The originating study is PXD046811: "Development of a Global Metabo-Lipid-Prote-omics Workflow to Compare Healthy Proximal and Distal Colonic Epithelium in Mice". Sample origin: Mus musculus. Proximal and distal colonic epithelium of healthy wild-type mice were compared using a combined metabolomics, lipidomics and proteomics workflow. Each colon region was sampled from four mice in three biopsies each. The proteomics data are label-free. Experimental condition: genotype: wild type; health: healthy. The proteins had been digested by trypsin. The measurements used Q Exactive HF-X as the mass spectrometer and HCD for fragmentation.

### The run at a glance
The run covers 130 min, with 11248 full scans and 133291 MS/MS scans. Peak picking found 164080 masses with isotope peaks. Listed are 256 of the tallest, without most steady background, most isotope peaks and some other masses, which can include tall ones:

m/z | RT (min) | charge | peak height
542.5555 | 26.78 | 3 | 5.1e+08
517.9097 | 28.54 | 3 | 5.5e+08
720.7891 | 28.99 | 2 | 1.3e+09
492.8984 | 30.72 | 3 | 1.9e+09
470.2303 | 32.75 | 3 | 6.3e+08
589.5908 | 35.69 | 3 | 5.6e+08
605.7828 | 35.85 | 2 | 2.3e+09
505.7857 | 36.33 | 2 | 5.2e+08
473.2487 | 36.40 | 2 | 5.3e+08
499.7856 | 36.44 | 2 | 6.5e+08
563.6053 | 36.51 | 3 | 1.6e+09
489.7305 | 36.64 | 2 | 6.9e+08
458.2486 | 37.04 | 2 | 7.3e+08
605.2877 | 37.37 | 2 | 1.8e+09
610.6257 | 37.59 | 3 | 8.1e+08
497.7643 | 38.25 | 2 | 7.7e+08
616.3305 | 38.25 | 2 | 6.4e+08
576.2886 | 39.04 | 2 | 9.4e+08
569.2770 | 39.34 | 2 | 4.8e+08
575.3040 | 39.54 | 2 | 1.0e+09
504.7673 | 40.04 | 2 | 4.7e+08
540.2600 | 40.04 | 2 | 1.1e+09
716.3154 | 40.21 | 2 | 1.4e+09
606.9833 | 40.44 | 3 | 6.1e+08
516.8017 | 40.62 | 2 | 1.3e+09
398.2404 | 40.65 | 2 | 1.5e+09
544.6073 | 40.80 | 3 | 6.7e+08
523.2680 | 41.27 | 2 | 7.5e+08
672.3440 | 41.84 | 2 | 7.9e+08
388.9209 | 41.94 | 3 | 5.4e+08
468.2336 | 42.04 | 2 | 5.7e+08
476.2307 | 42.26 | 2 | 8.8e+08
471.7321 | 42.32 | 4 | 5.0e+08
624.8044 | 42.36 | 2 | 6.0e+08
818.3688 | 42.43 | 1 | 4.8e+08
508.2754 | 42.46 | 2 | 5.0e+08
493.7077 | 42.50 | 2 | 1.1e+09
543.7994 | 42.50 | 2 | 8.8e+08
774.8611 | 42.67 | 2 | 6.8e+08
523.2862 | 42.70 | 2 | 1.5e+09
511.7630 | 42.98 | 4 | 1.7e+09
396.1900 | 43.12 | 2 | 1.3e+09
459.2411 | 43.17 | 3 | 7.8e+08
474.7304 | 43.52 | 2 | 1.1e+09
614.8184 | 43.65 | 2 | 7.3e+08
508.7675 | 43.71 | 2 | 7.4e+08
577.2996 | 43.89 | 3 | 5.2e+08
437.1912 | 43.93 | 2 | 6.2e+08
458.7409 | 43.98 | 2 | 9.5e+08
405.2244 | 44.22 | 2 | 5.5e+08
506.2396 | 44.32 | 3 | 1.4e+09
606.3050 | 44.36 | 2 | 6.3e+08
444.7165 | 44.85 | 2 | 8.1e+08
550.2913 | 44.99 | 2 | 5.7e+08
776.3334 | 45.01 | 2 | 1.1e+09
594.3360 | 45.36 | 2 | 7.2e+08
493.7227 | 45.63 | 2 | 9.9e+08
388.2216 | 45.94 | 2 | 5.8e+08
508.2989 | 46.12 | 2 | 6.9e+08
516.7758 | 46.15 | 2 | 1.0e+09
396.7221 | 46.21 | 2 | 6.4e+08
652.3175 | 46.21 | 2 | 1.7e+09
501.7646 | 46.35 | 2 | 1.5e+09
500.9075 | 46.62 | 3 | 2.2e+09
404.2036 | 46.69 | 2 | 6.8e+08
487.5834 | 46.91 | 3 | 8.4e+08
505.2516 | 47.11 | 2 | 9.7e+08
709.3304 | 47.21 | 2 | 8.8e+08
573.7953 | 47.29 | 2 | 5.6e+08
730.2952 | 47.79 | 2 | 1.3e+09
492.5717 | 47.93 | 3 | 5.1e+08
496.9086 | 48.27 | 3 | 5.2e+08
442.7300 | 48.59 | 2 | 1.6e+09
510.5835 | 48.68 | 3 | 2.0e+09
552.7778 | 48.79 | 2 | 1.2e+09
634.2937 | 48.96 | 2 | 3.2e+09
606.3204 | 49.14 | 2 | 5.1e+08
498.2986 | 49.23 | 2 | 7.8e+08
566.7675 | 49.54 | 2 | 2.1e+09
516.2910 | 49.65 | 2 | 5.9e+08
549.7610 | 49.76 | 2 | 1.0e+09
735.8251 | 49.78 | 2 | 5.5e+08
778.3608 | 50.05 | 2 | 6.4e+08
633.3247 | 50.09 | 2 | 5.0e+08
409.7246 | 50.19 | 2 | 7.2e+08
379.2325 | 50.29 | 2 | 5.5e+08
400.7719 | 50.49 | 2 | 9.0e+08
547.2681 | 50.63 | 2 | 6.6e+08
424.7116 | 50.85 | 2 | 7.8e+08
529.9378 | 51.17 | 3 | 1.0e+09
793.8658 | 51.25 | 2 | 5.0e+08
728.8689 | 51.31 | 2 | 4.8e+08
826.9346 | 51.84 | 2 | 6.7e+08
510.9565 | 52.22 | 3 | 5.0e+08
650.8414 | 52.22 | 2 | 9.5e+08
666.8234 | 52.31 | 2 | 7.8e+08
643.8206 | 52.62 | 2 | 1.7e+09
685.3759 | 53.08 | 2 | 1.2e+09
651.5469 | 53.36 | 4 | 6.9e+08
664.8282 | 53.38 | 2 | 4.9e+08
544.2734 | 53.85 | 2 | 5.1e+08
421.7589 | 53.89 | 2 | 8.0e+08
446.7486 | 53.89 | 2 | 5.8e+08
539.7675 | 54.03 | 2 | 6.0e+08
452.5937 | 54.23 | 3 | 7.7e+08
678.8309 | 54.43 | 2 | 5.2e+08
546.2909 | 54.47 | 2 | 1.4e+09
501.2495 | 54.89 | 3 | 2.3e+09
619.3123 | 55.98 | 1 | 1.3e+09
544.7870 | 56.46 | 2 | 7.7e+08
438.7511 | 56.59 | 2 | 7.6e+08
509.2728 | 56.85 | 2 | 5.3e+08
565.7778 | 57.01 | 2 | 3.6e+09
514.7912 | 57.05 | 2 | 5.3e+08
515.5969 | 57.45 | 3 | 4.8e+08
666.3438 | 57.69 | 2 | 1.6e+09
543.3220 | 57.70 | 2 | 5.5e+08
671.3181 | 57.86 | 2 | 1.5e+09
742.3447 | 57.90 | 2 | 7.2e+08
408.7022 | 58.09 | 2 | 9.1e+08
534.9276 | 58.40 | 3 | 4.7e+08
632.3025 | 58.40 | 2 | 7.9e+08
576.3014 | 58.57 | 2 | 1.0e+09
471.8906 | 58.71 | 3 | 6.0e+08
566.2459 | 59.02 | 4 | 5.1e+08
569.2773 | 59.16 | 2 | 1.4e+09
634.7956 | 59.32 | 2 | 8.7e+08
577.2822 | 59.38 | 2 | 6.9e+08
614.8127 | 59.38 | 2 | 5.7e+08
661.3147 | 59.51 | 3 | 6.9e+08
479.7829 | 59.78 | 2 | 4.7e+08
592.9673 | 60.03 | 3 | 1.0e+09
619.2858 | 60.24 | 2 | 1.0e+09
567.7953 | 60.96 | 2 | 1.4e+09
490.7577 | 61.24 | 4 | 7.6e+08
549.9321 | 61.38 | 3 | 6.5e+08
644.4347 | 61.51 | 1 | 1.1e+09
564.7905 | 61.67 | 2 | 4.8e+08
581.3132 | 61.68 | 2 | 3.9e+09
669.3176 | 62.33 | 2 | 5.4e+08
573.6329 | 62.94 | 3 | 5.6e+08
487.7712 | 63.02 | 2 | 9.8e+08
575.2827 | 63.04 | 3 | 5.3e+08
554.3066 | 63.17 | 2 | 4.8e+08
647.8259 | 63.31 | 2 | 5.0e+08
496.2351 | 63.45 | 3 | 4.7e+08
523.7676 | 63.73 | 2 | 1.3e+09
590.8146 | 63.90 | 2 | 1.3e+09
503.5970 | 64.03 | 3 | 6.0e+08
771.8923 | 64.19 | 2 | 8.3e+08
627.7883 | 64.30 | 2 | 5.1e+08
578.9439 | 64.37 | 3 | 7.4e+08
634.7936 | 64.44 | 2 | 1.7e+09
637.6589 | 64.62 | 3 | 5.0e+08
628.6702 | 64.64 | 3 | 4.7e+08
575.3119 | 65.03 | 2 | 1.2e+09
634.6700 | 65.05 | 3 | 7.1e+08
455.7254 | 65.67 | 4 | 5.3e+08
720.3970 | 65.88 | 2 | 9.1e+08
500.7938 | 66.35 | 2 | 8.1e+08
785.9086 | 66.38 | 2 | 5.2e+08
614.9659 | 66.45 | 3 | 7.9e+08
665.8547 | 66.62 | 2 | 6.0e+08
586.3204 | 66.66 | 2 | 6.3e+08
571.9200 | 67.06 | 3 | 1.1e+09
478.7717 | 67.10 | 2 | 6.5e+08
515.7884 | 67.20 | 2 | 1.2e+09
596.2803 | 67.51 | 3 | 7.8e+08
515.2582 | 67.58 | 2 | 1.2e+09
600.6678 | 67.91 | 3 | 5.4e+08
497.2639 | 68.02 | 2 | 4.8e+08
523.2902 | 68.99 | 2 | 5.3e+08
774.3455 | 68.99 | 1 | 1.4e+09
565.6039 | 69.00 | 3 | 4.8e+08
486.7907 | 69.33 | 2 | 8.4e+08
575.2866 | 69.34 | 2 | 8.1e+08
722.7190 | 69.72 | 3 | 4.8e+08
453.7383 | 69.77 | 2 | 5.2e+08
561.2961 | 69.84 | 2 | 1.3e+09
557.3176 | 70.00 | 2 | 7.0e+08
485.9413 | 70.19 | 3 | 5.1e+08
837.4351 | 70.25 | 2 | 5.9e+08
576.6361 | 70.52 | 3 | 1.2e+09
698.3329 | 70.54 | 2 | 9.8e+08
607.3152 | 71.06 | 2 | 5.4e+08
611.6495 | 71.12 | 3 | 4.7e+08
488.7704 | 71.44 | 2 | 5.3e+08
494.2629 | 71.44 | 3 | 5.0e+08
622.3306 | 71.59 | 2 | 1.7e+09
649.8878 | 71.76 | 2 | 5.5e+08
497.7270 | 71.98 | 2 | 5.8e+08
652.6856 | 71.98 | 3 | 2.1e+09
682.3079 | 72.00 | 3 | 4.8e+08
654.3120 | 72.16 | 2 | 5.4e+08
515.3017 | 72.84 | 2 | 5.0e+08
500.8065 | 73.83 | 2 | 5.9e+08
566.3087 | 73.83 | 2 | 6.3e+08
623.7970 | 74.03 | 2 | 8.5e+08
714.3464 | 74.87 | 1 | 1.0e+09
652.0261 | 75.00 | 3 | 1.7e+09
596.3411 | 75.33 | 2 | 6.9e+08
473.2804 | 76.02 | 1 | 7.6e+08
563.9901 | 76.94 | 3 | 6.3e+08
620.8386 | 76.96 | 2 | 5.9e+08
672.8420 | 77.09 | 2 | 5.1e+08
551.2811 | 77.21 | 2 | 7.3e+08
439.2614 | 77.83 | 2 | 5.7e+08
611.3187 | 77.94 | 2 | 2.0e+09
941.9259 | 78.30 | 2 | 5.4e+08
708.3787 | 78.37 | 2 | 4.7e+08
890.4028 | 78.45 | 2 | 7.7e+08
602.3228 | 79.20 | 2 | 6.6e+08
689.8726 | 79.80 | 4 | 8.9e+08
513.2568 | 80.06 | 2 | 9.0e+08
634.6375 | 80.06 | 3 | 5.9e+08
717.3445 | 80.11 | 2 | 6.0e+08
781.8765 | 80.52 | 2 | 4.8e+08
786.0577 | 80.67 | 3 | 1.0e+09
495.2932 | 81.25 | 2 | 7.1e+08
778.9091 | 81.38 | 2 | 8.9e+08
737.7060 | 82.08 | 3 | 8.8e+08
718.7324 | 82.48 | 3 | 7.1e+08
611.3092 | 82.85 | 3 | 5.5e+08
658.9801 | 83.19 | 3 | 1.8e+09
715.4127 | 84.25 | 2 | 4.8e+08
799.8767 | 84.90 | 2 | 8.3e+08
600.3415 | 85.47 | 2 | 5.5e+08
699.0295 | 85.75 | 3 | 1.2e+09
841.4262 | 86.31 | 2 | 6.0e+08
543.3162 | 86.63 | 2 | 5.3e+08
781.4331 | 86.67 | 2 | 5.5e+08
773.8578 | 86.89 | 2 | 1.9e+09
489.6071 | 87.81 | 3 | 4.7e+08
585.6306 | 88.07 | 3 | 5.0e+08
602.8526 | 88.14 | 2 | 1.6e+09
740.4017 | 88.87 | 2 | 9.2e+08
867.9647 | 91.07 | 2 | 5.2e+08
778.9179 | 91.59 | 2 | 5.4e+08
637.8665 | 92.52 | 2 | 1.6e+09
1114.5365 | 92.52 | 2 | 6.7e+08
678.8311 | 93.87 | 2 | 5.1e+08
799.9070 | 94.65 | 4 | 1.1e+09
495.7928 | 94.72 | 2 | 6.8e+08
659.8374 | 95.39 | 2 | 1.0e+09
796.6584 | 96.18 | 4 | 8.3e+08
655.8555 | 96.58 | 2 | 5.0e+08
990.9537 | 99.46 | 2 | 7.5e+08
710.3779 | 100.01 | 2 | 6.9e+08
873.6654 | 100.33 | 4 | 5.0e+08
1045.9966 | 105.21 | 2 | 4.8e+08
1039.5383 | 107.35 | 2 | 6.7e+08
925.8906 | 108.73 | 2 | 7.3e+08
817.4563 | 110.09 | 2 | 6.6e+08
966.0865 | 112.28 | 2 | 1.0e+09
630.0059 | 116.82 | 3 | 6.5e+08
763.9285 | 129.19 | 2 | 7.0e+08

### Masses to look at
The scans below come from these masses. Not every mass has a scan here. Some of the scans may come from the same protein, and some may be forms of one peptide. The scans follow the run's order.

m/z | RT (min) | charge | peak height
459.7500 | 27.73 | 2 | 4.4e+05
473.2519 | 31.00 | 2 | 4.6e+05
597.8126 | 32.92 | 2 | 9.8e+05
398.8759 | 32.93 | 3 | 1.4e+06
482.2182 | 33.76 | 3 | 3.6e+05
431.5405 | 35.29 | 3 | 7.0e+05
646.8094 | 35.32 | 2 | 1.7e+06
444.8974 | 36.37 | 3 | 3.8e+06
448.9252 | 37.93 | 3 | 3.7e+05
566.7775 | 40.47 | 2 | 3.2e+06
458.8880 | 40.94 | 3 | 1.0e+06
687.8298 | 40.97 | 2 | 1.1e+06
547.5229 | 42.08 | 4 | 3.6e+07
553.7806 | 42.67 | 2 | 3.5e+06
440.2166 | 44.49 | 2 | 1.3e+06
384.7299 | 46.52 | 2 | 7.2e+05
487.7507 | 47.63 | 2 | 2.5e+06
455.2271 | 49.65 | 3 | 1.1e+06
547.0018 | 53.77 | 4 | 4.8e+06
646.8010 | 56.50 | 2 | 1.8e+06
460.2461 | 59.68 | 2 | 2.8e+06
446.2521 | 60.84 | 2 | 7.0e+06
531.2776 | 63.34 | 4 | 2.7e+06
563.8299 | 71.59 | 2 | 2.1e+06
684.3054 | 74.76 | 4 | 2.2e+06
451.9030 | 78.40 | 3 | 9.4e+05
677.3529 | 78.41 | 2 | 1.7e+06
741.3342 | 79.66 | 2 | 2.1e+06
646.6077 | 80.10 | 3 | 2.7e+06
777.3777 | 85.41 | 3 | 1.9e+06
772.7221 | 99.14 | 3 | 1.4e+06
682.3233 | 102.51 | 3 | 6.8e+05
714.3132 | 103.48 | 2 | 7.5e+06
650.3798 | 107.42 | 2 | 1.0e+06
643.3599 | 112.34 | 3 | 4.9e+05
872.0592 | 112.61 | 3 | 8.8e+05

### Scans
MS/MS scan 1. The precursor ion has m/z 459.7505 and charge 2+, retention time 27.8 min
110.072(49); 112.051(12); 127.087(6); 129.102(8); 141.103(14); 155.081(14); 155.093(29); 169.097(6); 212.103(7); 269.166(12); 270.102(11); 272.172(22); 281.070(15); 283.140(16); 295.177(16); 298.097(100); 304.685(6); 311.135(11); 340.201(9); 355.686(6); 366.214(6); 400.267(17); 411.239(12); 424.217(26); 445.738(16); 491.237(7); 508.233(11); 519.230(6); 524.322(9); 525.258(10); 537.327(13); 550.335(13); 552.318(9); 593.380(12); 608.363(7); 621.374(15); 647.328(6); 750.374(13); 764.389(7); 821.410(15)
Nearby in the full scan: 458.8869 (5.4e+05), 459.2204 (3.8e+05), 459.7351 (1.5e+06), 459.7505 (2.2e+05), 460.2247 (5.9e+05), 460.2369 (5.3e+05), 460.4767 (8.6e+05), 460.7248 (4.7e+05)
Suggested sequence: YFAKHPR
Match confidence: 0.85
From: Dystrophin (Dmd, P11531)
Fragment annotation:
* 110.072 = H immonium
* 269.166 = y4^2
* 272.172 = y2
* 304.685 = y5^2
* 311.135 = b2
* 537.327 = y4
* 608.363 = y5
* 647.328 = b5

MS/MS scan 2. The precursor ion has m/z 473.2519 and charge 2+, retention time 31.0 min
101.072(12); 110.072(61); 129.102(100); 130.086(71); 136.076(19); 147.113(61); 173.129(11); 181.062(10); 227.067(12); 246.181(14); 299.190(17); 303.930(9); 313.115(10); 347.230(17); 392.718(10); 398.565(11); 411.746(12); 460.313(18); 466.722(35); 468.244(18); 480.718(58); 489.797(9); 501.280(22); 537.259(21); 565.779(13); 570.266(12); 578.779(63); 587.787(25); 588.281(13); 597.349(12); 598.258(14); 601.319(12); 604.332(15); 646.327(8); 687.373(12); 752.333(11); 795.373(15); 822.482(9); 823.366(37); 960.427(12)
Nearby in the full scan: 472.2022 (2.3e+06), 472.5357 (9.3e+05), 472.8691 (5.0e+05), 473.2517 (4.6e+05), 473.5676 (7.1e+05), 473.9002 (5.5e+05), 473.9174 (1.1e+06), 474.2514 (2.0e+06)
Suggested sequence: not identified

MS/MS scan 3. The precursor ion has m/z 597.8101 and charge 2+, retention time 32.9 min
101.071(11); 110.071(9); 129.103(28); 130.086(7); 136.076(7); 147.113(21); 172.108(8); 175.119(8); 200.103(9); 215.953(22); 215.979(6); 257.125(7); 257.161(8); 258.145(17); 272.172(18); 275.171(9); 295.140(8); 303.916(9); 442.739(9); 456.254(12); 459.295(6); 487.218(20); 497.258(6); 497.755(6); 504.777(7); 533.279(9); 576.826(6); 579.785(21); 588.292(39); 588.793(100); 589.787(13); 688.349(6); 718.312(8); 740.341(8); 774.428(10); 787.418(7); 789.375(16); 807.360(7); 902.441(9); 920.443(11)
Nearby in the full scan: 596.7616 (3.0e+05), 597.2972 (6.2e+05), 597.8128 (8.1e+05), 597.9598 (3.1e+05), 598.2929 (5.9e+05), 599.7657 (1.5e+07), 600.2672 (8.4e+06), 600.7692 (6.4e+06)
Suggested sequence: EGPHTVDAIQK
Match confidence: 0.99
From: Dystrophin (Dmd, P11531)
Fragment annotation:
* 101.071 = Q immonium
* 110.071 = H immonium
* 129.103 = y1-H2O
* 130.086 = y1-NH3
* 147.113 = y1
* 257.161 = y2-H2O
* 258.145 = y2-NH3
* 275.171 = y2
* 456.254 = y8^2
* 459.295 = y4
* 504.777 = y9^2
* 533.279 = y10^2
* 588.793 = parent-H2O^2
* 718.312 = b7-H2O
* 774.428 = y7
* 807.360 = b8
* 902.441 = b9-H2O
* 920.443 = b9

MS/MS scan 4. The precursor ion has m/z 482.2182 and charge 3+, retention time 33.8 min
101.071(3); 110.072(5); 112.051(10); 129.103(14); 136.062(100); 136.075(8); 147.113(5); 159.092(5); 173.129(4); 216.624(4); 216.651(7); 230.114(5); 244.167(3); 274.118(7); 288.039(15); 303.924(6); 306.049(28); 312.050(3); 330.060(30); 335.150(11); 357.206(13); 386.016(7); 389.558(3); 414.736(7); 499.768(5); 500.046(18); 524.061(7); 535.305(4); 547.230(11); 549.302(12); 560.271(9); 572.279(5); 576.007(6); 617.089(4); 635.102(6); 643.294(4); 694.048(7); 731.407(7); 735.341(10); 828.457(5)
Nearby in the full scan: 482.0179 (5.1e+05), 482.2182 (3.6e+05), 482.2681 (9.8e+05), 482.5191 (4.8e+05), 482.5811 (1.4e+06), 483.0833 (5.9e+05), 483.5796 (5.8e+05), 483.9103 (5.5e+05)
Suggested sequence: WNRGEPSAPDC(cam)R
Match confidence: 0.90
From: Rho guanine nucleotide exchange factor 1 (Arhgef1, Q61210)
Fragment annotation:
* 159.092 = W immonium
* 274.118 = y4^2
* 335.150 = y2
* 547.230 = y4
* 643.294 = b5

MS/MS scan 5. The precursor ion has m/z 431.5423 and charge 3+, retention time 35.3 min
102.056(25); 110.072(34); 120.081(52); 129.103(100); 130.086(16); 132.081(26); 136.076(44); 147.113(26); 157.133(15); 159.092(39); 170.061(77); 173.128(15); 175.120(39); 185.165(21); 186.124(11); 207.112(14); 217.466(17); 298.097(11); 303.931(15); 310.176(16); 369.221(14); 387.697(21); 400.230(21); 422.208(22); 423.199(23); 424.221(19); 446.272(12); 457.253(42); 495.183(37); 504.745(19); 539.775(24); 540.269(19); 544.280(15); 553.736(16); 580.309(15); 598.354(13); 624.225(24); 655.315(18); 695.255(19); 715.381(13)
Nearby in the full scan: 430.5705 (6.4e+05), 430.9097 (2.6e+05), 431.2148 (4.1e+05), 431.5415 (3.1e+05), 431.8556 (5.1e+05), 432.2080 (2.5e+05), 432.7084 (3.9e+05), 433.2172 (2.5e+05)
Suggested sequence: GKVELAAEC(cam)C(cam)R
Match confidence: 0.90
From: Rho guanine nucleotide exchange factor 1 (Arhgef1, Q61210)
Fragment annotation:
* 102.056 = E immonium
* 175.120 = y1
* 186.124 = b2
* 495.183 = y3
* 598.354 = b6
* 624.225 = y4
* 695.255 = y5

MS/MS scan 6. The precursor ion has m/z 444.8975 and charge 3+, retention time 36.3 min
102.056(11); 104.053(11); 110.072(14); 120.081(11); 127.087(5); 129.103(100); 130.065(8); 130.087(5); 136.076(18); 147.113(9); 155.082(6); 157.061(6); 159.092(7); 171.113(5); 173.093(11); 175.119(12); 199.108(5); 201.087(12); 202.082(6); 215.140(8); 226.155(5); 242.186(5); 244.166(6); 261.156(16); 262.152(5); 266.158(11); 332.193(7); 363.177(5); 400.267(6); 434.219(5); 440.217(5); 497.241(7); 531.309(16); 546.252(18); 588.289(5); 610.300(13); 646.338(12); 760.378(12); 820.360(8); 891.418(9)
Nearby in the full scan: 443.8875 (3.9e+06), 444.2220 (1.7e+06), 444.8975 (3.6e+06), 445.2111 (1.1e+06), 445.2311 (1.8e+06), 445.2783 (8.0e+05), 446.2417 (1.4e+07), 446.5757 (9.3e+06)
Suggested sequence: LKAEMNDMRPK
Match confidence: 0.99
From: Dystrophin (Dmd, P11531)
Fragment annotation:
* 102.056 = E immonium
* 104.053 = M immonium
* 129.103 = y1-H2O
* 130.087 = y1-NH3
* 147.113 = y1
* 226.155 = y2-H2O
* 242.186 = b2
* 244.166 = y2
* 266.158 = y4^2
* 400.267 = y3
* 531.309 = y4
* 546.252 = y9^2
* 610.300 = y10^2
* 646.338 = y5
* 760.378 = y6
* 891.418 = y7

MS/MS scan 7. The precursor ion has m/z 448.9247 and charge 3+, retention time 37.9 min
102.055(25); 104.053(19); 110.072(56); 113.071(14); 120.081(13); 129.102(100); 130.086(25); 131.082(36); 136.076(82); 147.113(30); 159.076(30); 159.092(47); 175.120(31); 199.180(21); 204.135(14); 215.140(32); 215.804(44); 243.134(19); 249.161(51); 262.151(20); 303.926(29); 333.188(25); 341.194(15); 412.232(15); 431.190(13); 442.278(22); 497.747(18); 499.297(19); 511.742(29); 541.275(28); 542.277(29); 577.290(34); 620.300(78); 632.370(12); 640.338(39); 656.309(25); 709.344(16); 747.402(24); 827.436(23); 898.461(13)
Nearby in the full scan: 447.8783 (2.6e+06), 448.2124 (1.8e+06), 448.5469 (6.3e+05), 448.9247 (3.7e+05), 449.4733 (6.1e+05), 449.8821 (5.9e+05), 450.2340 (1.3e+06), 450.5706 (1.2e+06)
Suggested sequence: RQITVDSELRK
Match confidence: 0.90
From: Dystrophin (Dmd, P11531)
Fragment annotation:
* 102.055 = E immonium
* 129.102 = y1-H2O
* 130.086 = y1-NH3
* 147.113 = y1
* 499.297 = b4
* 632.370 = y5
* 747.402 = y6
Probably mixed in: ASNGDAWVEAHGK, charge 3, m/z 447.88; its peaks: b2 159.076, y2 204.135, y3 341.194, y4 412.232, y5 541.275, y6 640.338

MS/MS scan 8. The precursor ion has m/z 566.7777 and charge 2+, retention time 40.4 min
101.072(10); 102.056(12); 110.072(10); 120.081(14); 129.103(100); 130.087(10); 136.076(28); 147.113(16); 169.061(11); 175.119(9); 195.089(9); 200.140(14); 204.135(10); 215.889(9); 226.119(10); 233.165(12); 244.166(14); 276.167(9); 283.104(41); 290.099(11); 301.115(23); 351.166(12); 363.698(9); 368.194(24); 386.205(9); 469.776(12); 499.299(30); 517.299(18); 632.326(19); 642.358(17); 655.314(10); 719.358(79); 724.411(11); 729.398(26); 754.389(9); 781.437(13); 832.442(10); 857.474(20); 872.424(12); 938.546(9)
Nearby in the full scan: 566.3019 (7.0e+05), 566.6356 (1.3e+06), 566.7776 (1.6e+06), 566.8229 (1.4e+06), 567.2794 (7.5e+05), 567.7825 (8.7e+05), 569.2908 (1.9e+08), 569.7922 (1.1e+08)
Suggested sequence: EGNISDLQEK
Match confidence: 0.99
From: Dystrophin (Dmd, P11531)
Fragment annotation:
* 101.072 = Q immonium
* 102.056 = a1
* 129.103 = y1-H2O
* 130.087 = y1-NH3
* 147.113 = y1
* 169.061 = b2-H2O
* 283.104 = b3-H2O
* 301.115 = b3
* 386.205 = y3-H2O
* 517.299 = y4
* 632.326 = y5
* 719.358 = y6
* 832.442 = y7

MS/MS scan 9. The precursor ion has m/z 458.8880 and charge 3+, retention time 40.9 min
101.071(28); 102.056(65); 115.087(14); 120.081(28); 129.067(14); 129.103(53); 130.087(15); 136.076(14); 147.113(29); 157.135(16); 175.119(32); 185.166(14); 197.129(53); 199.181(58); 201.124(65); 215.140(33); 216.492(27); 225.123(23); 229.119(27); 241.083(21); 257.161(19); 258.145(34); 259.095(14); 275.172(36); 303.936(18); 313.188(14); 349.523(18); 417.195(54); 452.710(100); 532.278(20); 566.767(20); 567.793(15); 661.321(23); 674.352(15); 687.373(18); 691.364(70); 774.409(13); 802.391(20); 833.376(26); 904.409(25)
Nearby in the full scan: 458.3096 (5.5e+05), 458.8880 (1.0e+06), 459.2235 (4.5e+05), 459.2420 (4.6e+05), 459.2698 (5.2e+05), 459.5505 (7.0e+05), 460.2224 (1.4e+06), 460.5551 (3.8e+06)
Suggested sequence: ELDIAGDEDNRK
Match confidence: 0.99
From: SH3 domain-binding glutamic acid-rich protein (Sh3bgr, Q9WUZ7)
Fragment annotation:
* 102.056 = a1
* 129.103 = y1-H2O
* 130.087 = y1-NH3
* 147.113 = y1
* 215.140 = a2
* 225.123 = b2-H2O
* 417.195 = y7^2
* 452.710 = y8^2
* 532.278 = y4
* 566.767 = y10^2
* 661.321 = y5
* 833.376 = y7
* 904.409 = y8

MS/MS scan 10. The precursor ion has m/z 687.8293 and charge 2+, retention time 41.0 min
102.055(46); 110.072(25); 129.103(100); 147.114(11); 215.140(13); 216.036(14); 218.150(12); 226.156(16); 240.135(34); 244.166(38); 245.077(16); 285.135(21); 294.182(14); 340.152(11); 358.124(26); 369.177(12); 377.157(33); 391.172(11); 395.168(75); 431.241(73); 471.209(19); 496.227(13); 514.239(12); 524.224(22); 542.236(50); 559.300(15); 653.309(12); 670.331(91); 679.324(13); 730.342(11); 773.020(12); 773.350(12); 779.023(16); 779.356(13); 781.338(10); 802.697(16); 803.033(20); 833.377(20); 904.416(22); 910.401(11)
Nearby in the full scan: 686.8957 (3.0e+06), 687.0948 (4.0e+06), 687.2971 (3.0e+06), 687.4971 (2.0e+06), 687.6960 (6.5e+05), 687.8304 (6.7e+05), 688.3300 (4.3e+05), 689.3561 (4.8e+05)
The same neutral mass as scan 9, in a different charge state and at about the same time. Recurring here: scan 9's y1, y7 and y8.
Suggested sequence: ELDIAGDEDNRK
Match confidence: 0.90
From: SH3 domain-binding glutamic acid-rich protein (Sh3bgr, Q9WUZ7)
Fragment annotation:
* 102.055 = a1
* 129.103 = y1-H2O
* 147.114 = y1
* 215.140 = a2
* 340.152 = b3-H2O
* 679.324 = parent-NH3^2
* 833.377 = y7
* 904.416 = y8

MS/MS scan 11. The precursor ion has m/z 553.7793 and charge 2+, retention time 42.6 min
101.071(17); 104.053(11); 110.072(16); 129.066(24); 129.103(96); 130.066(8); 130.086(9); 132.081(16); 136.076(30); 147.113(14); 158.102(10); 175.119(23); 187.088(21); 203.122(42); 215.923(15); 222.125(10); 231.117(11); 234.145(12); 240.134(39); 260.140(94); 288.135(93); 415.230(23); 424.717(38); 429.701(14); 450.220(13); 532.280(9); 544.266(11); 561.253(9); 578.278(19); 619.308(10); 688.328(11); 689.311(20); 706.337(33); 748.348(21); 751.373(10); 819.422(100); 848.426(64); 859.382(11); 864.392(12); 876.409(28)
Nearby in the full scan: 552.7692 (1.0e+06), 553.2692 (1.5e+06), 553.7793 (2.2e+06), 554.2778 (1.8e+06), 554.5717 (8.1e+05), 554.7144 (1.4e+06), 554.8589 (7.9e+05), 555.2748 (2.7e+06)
Suggested sequence: TWIQQSESK
Match confidence: 0.99
From: Dystrophin (Dmd, P11531)
Fragment annotation:
* 101.071 = Q immonium
* 129.103 = y1-H2O
* 130.086 = y1-NH3
* 147.113 = y1
* 234.145 = y2
* 260.140 = a2
* 288.135 = b2
* 450.220 = y4
* 561.253 = y5-NH3
* 578.278 = y5
* 688.328 = y6-H2O
* 689.311 = y6-NH3
* 706.337 = y6
* 819.422 = y7

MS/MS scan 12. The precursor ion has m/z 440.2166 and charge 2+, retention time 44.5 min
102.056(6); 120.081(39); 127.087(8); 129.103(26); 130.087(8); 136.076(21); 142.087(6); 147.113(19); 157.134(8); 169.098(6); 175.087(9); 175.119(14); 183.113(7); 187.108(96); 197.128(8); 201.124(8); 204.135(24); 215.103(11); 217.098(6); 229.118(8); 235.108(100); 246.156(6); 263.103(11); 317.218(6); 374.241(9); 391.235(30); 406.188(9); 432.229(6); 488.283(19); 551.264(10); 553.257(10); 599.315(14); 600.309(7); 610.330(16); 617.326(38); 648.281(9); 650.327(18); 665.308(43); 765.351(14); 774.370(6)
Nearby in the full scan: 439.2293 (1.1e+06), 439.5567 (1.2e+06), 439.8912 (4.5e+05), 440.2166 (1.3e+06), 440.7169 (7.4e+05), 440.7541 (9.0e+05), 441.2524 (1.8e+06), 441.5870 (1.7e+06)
Suggested sequence: DFENGIGK
Match confidence: 0.99
From: Carnitine O-palmitoyltransferase 2, mitochondrial (Cpt2, P52825)
Fragment annotation:
* 102.056 = E immonium
* 120.081 = F immonium
* 129.103 = y1-H2O
* 130.087 = y1-NH3
* 147.113 = y1
* 187.108 = y2-NH3
* 204.135 = y2
* 235.108 = a2
* 263.103 = b2
* 317.218 = y3
* 374.241 = y4
* 488.283 = y5
* 599.315 = y6-H2O
* 617.326 = y6

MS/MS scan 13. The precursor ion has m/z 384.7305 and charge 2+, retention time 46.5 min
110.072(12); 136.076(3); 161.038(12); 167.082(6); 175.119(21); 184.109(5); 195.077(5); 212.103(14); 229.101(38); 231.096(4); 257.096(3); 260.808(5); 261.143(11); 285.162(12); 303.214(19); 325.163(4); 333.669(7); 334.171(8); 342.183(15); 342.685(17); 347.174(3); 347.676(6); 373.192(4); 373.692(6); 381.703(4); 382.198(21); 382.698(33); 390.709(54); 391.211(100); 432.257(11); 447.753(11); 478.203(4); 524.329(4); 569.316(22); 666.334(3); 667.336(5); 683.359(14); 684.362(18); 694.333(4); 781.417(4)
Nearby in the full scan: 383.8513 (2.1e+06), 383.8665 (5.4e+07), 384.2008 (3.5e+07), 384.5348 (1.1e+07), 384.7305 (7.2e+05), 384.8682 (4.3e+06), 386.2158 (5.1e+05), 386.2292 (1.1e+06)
Suggested sequence: no peptide assigned

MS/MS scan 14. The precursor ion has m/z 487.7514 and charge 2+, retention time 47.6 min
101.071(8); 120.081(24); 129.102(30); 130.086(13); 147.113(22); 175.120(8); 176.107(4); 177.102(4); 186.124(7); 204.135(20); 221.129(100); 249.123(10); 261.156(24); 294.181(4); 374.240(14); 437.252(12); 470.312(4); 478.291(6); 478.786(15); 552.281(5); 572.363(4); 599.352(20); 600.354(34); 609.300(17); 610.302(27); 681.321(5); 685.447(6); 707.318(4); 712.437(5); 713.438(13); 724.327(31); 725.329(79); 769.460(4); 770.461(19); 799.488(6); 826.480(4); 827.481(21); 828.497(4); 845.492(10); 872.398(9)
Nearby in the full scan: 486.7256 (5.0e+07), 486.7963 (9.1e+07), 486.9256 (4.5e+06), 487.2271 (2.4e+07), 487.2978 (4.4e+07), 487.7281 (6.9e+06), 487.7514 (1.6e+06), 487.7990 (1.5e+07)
Suggested sequence: QEIAQE(-h2o)FK
Match confidence: 0.25
Next best: QE(-h2o)IAQEFK, 0.15
The doubt is over which residue is modified.
From: Annexin A5 (Anxa5, P48036), if the peptide is right
Fragment annotation under the best match:
* 101.071 = a1
* 120.081 = F immonium
* 129.102 = y1-H2O
* 130.086 = y1-NH3
* 147.113 = y1
* 294.181 = y2
* 552.281 = b5-H2O
* 681.321 = b6

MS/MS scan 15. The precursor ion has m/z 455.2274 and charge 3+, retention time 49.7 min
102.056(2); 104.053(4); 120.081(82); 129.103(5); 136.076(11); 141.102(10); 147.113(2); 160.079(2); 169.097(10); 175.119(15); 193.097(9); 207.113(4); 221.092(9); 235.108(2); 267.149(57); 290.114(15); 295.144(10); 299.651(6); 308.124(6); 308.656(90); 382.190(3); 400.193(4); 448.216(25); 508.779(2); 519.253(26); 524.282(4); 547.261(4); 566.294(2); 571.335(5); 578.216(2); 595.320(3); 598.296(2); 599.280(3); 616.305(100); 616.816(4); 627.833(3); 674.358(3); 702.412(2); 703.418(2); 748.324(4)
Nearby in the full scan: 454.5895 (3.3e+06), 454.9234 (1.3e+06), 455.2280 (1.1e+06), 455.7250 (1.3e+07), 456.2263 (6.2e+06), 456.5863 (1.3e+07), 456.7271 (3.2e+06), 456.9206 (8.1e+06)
Suggested sequence: MTDTSEKPLWR
Match confidence: 0.90
From: Sodium/glucose cotransporter 1 (Slc5a1, Q8C3K6)
Fragment annotation:
* 102.056 = E immonium
* 104.053 = M immonium
* 175.119 = y1
* 508.779 = y8^2
* 566.294 = y9^2
* 571.335 = y4
* 616.816 = y10^2

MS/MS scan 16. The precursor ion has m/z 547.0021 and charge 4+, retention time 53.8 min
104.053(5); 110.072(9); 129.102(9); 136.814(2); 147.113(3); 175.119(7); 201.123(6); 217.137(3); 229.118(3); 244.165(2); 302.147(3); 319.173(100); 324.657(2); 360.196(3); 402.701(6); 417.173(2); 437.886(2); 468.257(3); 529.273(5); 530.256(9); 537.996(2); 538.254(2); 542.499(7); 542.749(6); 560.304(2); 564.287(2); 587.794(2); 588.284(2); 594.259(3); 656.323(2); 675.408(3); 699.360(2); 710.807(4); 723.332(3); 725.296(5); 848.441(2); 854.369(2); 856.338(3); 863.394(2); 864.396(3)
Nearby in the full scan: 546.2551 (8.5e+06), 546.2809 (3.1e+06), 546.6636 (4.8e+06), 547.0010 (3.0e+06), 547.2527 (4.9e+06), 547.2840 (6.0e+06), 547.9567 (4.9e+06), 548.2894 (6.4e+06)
Suggested sequence: EPSKHSVGELQHMMAEC(cam)SK
Match confidence: 0.90
From: Carnitine O-palmitoyltransferase 2, mitochondrial (Cpt2, P52825)
Fragment annotation:
* 104.053 = M immonium
* 110.072 = H immonium
* 129.102 = y1-H2O
* 147.113 = y1
* 324.657 = b6-H2O^2
* 402.701 = b8-H2O^2
* 542.499 = parent-H2O^4
* 542.749 = parent-NH3^4
* 587.794 = b11-H2O^2
* 588.284 = b11-NH3^2
* 594.259 = y5
* 656.323 = b12-H2O^2
* 710.807 = y12^2
* 725.296 = y6
* 856.338 = y7

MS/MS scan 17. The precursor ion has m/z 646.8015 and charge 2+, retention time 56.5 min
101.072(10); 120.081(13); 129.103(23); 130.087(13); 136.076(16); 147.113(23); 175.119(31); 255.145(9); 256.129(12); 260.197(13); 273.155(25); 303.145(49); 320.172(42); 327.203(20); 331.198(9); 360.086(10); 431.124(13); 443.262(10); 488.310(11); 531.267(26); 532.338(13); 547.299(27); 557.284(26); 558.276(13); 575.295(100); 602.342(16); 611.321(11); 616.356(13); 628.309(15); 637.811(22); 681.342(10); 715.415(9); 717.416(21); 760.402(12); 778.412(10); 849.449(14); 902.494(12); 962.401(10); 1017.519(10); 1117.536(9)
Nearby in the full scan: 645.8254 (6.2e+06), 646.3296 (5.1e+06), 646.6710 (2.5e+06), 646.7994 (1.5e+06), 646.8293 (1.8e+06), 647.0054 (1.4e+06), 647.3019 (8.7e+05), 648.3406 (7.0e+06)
Suggested sequence: C(pyrocam)SEAFVREPSK
Match confidence: 0.85
From: Carnitine O-palmitoyltransferase 2, mitochondrial (Cpt2, P52825)
Fragment annotation:
* 120.081 = F immonium
* 129.103 = y1-H2O
* 130.087 = y1-NH3
* 147.113 = y1
* 331.198 = y3
* 360.086 = b3
* 431.124 = b4
* 575.295 = y10^2
* 715.415 = y6
* 962.401 = b8

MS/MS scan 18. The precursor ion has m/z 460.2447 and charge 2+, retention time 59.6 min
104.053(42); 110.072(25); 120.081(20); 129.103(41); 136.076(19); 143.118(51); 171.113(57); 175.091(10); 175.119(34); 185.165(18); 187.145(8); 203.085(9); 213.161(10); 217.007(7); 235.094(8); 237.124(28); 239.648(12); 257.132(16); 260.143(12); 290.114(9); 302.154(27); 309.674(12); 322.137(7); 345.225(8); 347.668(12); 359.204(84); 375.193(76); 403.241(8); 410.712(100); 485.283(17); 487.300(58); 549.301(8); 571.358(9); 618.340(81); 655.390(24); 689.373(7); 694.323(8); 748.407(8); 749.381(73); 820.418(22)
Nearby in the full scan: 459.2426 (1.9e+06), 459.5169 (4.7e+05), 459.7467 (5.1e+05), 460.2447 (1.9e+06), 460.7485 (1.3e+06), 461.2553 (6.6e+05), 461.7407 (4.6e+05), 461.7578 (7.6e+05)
Suggested sequence: VAMMKPSR
Match confidence: 0.99
From: Annexin A5 (Anxa5, P48036)
Fragment annotation:
* 104.053 = M immonium
* 143.118 = a2
* 171.113 = b2
* 175.091 = internal-AM-CO
* 175.119 = y1
* 203.085 = internal-AM
* 260.143 = internal-MK
* 302.154 = b3
* 309.674 = y5^2
* 359.204 = y3
* 375.193 = y6^2
* 410.712 = y7^2
* 487.300 = y4
* 618.340 = y5
* 749.381 = y6
* 820.418 = y7

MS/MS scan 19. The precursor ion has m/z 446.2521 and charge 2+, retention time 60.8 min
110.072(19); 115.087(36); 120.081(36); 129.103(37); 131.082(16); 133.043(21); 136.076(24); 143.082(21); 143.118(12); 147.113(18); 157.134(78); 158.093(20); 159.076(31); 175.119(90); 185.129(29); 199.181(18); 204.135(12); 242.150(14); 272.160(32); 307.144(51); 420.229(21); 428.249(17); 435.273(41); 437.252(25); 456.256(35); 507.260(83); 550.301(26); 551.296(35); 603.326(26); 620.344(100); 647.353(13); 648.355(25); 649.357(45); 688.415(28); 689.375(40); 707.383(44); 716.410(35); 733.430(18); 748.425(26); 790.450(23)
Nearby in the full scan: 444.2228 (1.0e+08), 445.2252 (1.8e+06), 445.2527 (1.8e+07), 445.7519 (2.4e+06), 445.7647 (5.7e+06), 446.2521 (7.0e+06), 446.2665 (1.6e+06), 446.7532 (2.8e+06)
Suggested sequence: TGIISLC(cam)K
Match confidence: 0.99
From: Dystrophin (Dmd, P11531)
Fragment annotation:
* 129.103 = y1-H2O
* 131.082 = a2
* 133.043 = C(cam) immonium
* 147.113 = y1
* 159.076 = b2
* 272.160 = b3
* 307.144 = y2
* 420.229 = y3
* 437.252 = parent-H2O^2
* 507.260 = y4
* 620.344 = y5
* 733.430 = y6
* 790.450 = y7

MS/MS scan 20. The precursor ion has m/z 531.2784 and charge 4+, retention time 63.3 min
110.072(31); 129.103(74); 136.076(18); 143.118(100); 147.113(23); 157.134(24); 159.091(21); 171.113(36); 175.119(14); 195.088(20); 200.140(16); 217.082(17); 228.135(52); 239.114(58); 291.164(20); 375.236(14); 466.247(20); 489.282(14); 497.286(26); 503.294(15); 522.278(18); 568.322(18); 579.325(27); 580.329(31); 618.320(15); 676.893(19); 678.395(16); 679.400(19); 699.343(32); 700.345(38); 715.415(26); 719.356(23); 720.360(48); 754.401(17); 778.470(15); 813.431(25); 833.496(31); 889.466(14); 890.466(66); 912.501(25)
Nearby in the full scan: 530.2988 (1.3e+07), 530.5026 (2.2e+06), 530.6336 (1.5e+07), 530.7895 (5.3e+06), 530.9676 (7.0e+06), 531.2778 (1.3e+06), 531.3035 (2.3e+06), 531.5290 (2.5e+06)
Suggested sequence: KVHMITENINTSWGNIHK
Match confidence: 0.60
From: Dystrophin (Dmd, P11531), if the peptide is right
Fragment annotation:
* 110.072 = H immonium
* 129.103 = y1-H2O
* 147.113 = y1
* 159.091 = W immonium
* 568.322 = y5
* 754.401 = y6

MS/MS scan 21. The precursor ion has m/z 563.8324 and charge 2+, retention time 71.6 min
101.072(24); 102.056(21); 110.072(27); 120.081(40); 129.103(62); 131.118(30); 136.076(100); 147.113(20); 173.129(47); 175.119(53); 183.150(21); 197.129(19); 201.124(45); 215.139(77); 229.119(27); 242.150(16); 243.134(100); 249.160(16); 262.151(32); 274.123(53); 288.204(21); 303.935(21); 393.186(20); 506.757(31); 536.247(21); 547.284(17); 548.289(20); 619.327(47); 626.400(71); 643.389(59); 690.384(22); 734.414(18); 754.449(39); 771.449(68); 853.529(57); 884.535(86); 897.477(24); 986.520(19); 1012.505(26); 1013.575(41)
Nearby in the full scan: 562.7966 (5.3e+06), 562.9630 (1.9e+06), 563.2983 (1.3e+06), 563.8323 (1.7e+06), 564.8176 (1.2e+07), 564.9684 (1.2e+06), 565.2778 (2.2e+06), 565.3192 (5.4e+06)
Suggested sequence: IEIQNQLLR
Match confidence: 0.99
From: Dysferlin (Dysf, Q9ESD7)
Fragment annotation:
* 101.072 = Q immonium
* 102.056 = E immonium
* 175.119 = y1
* 215.139 = a2
* 243.134 = b2
* 288.204 = y2
* 643.389 = y5
* 771.449 = y6
* 884.535 = y7
* 1013.575 = y8

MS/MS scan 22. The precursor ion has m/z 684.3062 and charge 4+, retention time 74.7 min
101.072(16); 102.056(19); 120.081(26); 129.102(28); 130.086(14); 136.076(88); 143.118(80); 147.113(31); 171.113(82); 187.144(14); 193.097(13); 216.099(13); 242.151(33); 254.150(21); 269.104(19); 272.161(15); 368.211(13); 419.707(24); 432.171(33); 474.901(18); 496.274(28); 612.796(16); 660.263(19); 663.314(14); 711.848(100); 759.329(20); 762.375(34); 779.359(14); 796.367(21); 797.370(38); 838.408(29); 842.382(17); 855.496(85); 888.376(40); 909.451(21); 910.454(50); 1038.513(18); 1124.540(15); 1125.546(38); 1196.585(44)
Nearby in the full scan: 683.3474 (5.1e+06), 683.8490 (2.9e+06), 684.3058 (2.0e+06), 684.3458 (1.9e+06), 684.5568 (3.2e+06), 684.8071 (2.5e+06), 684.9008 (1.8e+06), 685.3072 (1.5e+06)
Suggested sequence: MHYPMVEYC(cam)TPTTSGEDVRDFAK
Match confidence: 0.99
From: Dystrophin (Dmd, P11531)
Fragment annotation:
* 102.056 = E immonium
* 120.081 = F immonium
* 129.102 = y1-H2O
* 130.086 = y1-NH3
* 136.076 = Y immonium
* 147.113 = y1
* 269.104 = b2
* 368.211 = y6^2
* 432.171 = b3
* 474.901 = y13^3
* 612.796 = y11^2
* 660.263 = b5
* 663.314 = y12^2
* 711.848 = y13^2
* 759.329 = b6
* 762.375 = y14^2
* 842.382 = y15^2
* 888.376 = b7
Probably mixed in: AVASQLDC(cam)NFLK, charge 2, m/z 683.35; its peaks: b2 171.113, b3 242.151, y6 796.367, y7 909.451, y9 1124.540

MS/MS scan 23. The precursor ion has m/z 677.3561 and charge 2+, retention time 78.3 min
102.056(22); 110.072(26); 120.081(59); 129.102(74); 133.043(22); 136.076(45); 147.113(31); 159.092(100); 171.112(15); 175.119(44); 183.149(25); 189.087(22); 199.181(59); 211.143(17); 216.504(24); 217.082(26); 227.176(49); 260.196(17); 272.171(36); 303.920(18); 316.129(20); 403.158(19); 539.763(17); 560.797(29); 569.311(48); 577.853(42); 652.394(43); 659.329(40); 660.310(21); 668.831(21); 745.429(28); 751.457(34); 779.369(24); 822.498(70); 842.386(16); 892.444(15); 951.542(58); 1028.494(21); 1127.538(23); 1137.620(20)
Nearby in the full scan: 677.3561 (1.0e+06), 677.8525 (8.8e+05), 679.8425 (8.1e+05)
Suggested sequence: SEWEAVNHLLR
Match confidence: 0.90
From: Dystrophin (Dmd, P11531)
Fragment annotation:
* 102.056 = E immonium
* 110.072 = H immonium
* 159.092 = W immonium
* 171.112 = internal-AV
* 175.119 = y1
* 189.087 = a2
* 199.181 = internal-LL-CO
* 217.082 = b2
* 227.176 = internal-LL
* 316.129 = internal-EW
* 403.158 = b3
* 560.797 = y9-NH3^2
* 569.311 = y9^2
* 652.394 = y5
* 668.831 = parent-NH3^2
* 751.457 = y6
* 822.498 = y7
* 951.542 = y8
* 1137.620 = y9

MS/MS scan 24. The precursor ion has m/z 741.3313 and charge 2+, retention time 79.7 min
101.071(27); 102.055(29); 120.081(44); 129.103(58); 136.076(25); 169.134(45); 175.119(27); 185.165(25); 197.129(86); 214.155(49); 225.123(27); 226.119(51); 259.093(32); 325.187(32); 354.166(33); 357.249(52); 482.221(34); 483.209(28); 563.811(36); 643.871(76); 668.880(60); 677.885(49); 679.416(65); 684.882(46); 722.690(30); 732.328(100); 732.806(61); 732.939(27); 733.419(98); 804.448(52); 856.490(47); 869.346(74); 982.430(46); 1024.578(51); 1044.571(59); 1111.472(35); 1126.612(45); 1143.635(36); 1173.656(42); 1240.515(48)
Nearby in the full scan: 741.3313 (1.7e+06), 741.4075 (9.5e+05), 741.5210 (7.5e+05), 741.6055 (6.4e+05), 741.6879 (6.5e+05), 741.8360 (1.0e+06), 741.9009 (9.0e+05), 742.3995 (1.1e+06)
Suggested sequence: QLEELEEEFC(cam)R
Match confidence: 0.99
From: Rho guanine nucleotide exchange factor 1 (Arhgef1, Q61210)
Fragment annotation:
* 101.071 = a1
* 102.055 = E immonium
* 120.081 = F immonium
* 175.119 = y1
* 214.155 = a2
* 225.123 = b2-NH3
* 354.166 = b3-NH3
* 482.221 = y3
* 483.209 = b4-NH3
* 732.328 = parent-H2O^2
* 869.346 = y6
* 982.430 = y7
* 1111.472 = y8
* 1240.515 = y9

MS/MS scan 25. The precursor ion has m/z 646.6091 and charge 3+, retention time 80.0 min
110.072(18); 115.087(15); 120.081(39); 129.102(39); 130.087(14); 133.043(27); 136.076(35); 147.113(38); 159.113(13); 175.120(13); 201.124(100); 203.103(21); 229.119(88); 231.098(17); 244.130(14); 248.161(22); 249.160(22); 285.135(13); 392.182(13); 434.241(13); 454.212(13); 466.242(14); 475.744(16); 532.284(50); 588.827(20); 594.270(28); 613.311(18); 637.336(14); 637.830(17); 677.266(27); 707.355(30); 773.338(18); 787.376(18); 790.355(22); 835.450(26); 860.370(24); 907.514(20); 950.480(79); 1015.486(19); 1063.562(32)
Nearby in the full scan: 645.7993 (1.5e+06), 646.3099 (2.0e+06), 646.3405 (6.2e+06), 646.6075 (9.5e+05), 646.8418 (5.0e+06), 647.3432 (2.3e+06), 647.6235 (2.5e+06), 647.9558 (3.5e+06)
Suggested sequence: HFNYDIC(cam)QSC(cam)FFSGR
Match confidence: 0.99
From: Dystrophin (Dmd, P11531)
Fragment annotation:
* 110.072 = H immonium
* 120.081 = F immonium
* 133.043 = C(cam) immonium
* 136.076 = Y immonium
* 175.120 = y1
* 285.135 = b2
* 392.182 = internal-YDI
* 466.242 = y4
* 613.311 = y5
* 677.266 = b5
* 773.338 = y6
* 790.355 = b6
* 860.370 = y7
Probably mixed in: DLIDKIC(cam)WTK, charge 2, m/z 646.35; its peaks: y1 147.113, b2 229.119, y2 248.161, y3 434.241, y4 594.270, y5 707.355, y6 835.450, y7 950.480, y8 1063.562

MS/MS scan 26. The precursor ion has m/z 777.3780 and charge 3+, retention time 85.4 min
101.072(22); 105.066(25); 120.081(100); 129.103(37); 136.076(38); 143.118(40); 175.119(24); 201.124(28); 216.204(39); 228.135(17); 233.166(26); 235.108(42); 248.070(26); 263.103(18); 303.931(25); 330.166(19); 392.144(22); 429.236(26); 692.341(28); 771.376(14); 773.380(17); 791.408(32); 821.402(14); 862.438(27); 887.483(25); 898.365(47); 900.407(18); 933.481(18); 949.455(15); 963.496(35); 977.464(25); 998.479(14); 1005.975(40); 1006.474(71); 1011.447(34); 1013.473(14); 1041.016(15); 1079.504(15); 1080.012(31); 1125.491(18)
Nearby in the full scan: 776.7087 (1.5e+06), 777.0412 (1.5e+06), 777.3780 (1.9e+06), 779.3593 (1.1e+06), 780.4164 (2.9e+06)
Suggested sequence: DFEYKTPDELQTAVEEMKR selected as M+1
Match confidence: 0.99
From: Dystrophin (Dmd, P11531)
Fragment annotation:
* 101.072 = Q immonium
* 120.081 = F immonium
* 136.076 = Y immonium
* 175.119 = y1
* 235.108 = a2
* 263.103 = b2
* 392.144 = b3
* 692.341 = y5
* 773.380 = y13^2
* 791.408 = y6
* 862.438 = y7
* 963.496 = y8

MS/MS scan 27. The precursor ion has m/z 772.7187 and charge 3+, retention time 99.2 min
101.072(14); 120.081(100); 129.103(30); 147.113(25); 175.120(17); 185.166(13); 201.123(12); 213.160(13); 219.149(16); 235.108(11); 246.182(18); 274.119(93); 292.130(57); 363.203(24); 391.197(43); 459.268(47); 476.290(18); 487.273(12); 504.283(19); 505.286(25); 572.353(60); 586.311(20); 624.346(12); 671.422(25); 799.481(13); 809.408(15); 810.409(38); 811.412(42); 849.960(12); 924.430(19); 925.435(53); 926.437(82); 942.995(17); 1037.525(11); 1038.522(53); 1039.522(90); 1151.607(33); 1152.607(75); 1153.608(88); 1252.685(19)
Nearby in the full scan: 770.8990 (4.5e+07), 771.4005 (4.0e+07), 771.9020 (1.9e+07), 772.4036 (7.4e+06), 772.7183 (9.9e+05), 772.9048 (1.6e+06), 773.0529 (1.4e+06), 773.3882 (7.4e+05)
Suggested sequence: DSTQWLEAKEEAEQVIGQVR
Match confidence: 0.90
From: Dystrophin (Dmd, P11531)
Fragment annotation:
* 101.072 = Q immonium
* 175.120 = y1
* 459.268 = y4
* 572.353 = y5
* 671.422 = y6
* 799.481 = y7
* 849.960 = y15^2
* 942.995 = y16^2

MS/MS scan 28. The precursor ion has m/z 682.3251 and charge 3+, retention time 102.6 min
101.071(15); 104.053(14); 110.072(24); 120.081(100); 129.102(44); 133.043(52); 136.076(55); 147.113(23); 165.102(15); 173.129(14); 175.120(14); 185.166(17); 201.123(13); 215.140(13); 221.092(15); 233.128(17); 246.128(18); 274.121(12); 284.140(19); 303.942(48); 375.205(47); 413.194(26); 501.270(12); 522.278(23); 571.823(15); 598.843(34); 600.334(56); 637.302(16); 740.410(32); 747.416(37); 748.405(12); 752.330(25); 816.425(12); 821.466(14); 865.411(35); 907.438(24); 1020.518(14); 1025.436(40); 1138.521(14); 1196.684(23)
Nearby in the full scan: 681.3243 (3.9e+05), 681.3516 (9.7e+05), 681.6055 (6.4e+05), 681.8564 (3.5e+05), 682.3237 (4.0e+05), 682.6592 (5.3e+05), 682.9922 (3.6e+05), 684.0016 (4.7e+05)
Suggested sequence: KVDSAVFC(cam)LC(cam)LDDFPMK
Match confidence: 0.99
From: Carnitine O-palmitoyltransferase 2, mitochondrial (Cpt2, P52825)
Fragment annotation:
* 104.053 = M immonium
* 120.081 = F immonium
* 129.102 = y1-H2O
* 133.043 = C(cam) immonium
* 147.113 = y1
* 246.128 = internal-C(cam)L-CO
* 274.121 = internal-C(cam)L
* 375.205 = y3
* 501.270 = b5
* 522.278 = y4
* 600.334 = b6
* 637.302 = y5
* 752.330 = y6
* 865.411 = y7
* 907.438 = b8
* 1020.518 = b9
* 1025.436 = y8
* 1138.521 = y9

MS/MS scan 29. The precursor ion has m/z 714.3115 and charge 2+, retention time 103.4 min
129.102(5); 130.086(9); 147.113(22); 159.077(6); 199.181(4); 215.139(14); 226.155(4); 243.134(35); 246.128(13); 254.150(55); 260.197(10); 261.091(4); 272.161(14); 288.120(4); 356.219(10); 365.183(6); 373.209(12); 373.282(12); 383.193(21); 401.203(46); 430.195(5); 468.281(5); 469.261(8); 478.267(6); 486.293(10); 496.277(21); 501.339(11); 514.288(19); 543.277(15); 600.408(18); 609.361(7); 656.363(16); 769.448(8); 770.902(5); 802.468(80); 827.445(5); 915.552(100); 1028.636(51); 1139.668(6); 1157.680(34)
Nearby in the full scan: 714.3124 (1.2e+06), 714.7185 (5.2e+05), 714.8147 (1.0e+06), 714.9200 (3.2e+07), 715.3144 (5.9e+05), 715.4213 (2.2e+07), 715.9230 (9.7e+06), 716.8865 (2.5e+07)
Suggested sequence: C(cam)LEDMFDALEGK
Match confidence: 0.60
From: Carnitine O-palmitoyltransferase 2, mitochondrial (Cpt2, P52825), if the peptide is right
Fragment annotation:
* 129.102 = y1-H2O
* 130.086 = y1-NH3
* 147.113 = y1
* 246.128 = a2
Probably mixed in: GTIEILSDVQLIK, charge 2, m/z 714.92; its peaks: b2 159.077, y2 260.197, b3 272.161, y3 373.282, b4 401.203, y4 501.339, b5 514.288, y5 600.408, y7 802.468, y8 915.552, y9 1028.636, y10 1157.680

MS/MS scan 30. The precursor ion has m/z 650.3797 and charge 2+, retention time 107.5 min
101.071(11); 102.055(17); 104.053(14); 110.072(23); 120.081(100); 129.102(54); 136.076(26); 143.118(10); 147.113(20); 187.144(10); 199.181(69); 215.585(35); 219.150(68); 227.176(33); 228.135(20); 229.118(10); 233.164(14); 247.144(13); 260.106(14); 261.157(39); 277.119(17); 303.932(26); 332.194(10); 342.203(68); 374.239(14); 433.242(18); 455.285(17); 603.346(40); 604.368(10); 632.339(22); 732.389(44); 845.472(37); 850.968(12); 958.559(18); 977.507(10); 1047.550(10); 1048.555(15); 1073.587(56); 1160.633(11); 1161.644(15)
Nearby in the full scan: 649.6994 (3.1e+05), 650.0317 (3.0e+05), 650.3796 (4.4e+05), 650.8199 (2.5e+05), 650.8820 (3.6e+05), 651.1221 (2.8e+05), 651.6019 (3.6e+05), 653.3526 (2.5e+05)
Suggested sequence: LLDLLEGLTGQK
Match confidence: 0.99
From: Dystrophin (Dmd, P11531)
Fragment annotation:
* 101.071 = Q immonium
* 102.055 = E immonium
* 129.102 = y1-H2O
* 147.113 = y1
* 199.181 = a2
* 227.176 = b2
* 229.118 = internal-LD
* 332.194 = y3
* 342.203 = b3
* 433.242 = y4
* 455.285 = b4
* 603.346 = y6
* 732.389 = y7
* 845.472 = y8
* 958.559 = y9
* 1073.587 = y10

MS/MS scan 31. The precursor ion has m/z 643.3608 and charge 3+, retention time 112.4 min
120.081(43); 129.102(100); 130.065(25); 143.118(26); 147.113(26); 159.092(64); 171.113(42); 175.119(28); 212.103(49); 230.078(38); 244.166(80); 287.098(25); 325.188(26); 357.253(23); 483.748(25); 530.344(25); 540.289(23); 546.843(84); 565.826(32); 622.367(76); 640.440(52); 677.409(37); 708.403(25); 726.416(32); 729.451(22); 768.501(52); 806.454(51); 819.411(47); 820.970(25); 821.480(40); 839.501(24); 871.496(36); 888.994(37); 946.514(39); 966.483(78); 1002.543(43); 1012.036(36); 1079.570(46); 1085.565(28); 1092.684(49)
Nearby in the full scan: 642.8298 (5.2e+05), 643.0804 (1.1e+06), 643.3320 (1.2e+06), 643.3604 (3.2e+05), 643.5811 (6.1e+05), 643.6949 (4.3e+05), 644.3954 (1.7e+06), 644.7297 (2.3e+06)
Suggested sequence: WTEDRWIVLQDILLK
Match confidence: 0.90
From: Dystrophin (Dmd, P11531)
Fragment annotation:
* 129.102 = y1-H2O
* 147.113 = y1
* 159.092 = W immonium
* 729.451 = y6
* 820.970 = y13^2
* 871.496 = y14^2

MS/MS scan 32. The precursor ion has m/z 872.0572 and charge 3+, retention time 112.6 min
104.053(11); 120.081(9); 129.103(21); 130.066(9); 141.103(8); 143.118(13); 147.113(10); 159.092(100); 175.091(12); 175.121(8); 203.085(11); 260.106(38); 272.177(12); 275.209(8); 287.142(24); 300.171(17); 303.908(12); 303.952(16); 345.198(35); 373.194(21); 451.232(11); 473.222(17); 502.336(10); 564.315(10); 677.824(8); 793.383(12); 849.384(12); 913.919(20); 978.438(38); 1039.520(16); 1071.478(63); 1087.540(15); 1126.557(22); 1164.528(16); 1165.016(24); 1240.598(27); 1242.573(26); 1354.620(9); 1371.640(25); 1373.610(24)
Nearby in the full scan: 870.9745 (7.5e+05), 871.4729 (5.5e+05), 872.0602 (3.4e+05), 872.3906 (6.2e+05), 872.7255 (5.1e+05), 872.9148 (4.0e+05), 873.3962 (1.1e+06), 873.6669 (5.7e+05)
Suggested sequence: (ac)-MLWWEEVEDC(cam)YEREDVQKK
Match confidence: 0.99
From: Dystrophin (Dmd, P11531)
Fragment annotation:
* 104.053 = M immonium
* 129.103 = y1-H2O
* 147.113 = y1
* 159.092 = W immonium
* 272.177 = internal-LW-CO
* 275.209 = y2
* 287.142 = b2
* 300.171 = internal-LW
* 473.222 = b3
* 502.336 = y4
* 677.824 = y10^2
* 849.384 = y13^2
* 913.919 = y14^2
* 978.438 = y15^2
* 1071.478 = y16^2
* 1164.528 = y17^2
* 1354.620 = y10

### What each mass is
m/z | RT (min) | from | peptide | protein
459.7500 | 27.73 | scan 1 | YFAKHPR | Dmd
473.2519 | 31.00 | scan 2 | unknown | -
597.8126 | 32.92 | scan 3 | EGPHTVDAIQK | Dmd
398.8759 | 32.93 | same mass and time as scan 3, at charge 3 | EGPHTVDAIQK | Dmd
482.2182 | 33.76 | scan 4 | WNRGEPSAPDC(cam)R | Arhgef1
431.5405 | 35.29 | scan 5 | GKVELAAEC(cam)C(cam)R | Arhgef1
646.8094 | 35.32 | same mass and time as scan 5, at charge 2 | GKVELAAEC(cam)C(cam)R | Arhgef1
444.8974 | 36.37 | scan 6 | LKAEMNDMRPK | Dmd
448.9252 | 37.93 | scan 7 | RQITVDSELRK | Dmd
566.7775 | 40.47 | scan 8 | EGNISDLQEK | Dmd
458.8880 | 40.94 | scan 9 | ELDIAGDEDNRK | Sh3bgr
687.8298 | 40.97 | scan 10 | ELDIAGDEDNRK | Sh3bgr
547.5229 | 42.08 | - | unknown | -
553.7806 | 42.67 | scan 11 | TWIQQSESK | Dmd
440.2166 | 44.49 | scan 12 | DFENGIGK | Cpt2
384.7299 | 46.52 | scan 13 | unknown | -
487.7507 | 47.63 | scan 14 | QEIAQE(-h2o)FK (only a guess) | Anxa5, if the peptide is right
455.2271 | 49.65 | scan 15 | MTDTSEKPLWR | Slc5a1
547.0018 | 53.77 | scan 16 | EPSKHSVGELQHMMAEC(cam)SK | Cpt2
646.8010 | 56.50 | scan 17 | C(pyrocam)SEAFVREPSK | Cpt2
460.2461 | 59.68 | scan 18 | VAMMKPSR | Anxa5
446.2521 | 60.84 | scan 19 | TGIISLC(cam)K | Dmd
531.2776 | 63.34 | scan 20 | KVHMITENINTSWGNIHK (uncertain) | Dmd, if the peptide is right
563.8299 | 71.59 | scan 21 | IEIQNQLLR | Dysf
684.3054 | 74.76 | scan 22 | MHYPMVEYC(cam)TPTTSGEDVRDFAK | Dmd
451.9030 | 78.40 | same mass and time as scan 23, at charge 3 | SEWEAVNHLLR | Dmd
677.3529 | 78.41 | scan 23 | SEWEAVNHLLR | Dmd
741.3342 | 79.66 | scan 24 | QLEELEEEFC(cam)R | Arhgef1
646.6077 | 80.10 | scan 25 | HFNYDIC(cam)QSC(cam)FFSGR | Dmd
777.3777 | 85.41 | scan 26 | DFEYKTPDELQTAVEEMKR selected as M+1 | Dmd
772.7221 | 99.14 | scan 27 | DSTQWLEAKEEAEQVIGQVR | Dmd
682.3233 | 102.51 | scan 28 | KVDSAVFC(cam)LC(cam)LDDFPMK | Cpt2
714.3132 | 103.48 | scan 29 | C(cam)LEDMFDALEGK (uncertain) | Cpt2, if the peptide is right
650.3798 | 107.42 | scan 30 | LLDLLEGLTGQK | Dmd
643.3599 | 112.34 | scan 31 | WTEDRWIVLQDILLK | Dmd
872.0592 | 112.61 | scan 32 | (ac)-MLWWEEVEDC(cam)YEREDVQKK | Dmd

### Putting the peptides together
- Scans 1, 3, 6, 7, 8, 11, 19, 22, 23, 25, 26, 27, 30, 31 and 32: 15 peptides of Dystrophin (Dmd, P11531). These scans cover residues 1-19, 50-61, 548-562, 714-724, 755-764, 955-963, 1186-1204, 1722-1732, 2401-2411, 2574-2593, 2601-2611, 3194-3201, 3324-3338, 3345-3367 and 3378-3384 of its 3678 residues. Scan 20 may belong here too.
- Scans 4, 5 and 24: 3 peptides of Rho guanine nucleotide exchange factor 1 (Arhgef1, Q61210). These scans cover residues 272-283, 585-595 and 882-892 of its 920 residues.
- Scans 12, 16, 17 and 28: 4 peptides of Carnitine O-palmitoyltransferase 2, mitochondrial (Cpt2, P52825). These scans cover residues 86-93, 317-333 and 512-537 of its 658 residues. Scan 29 may belong here too.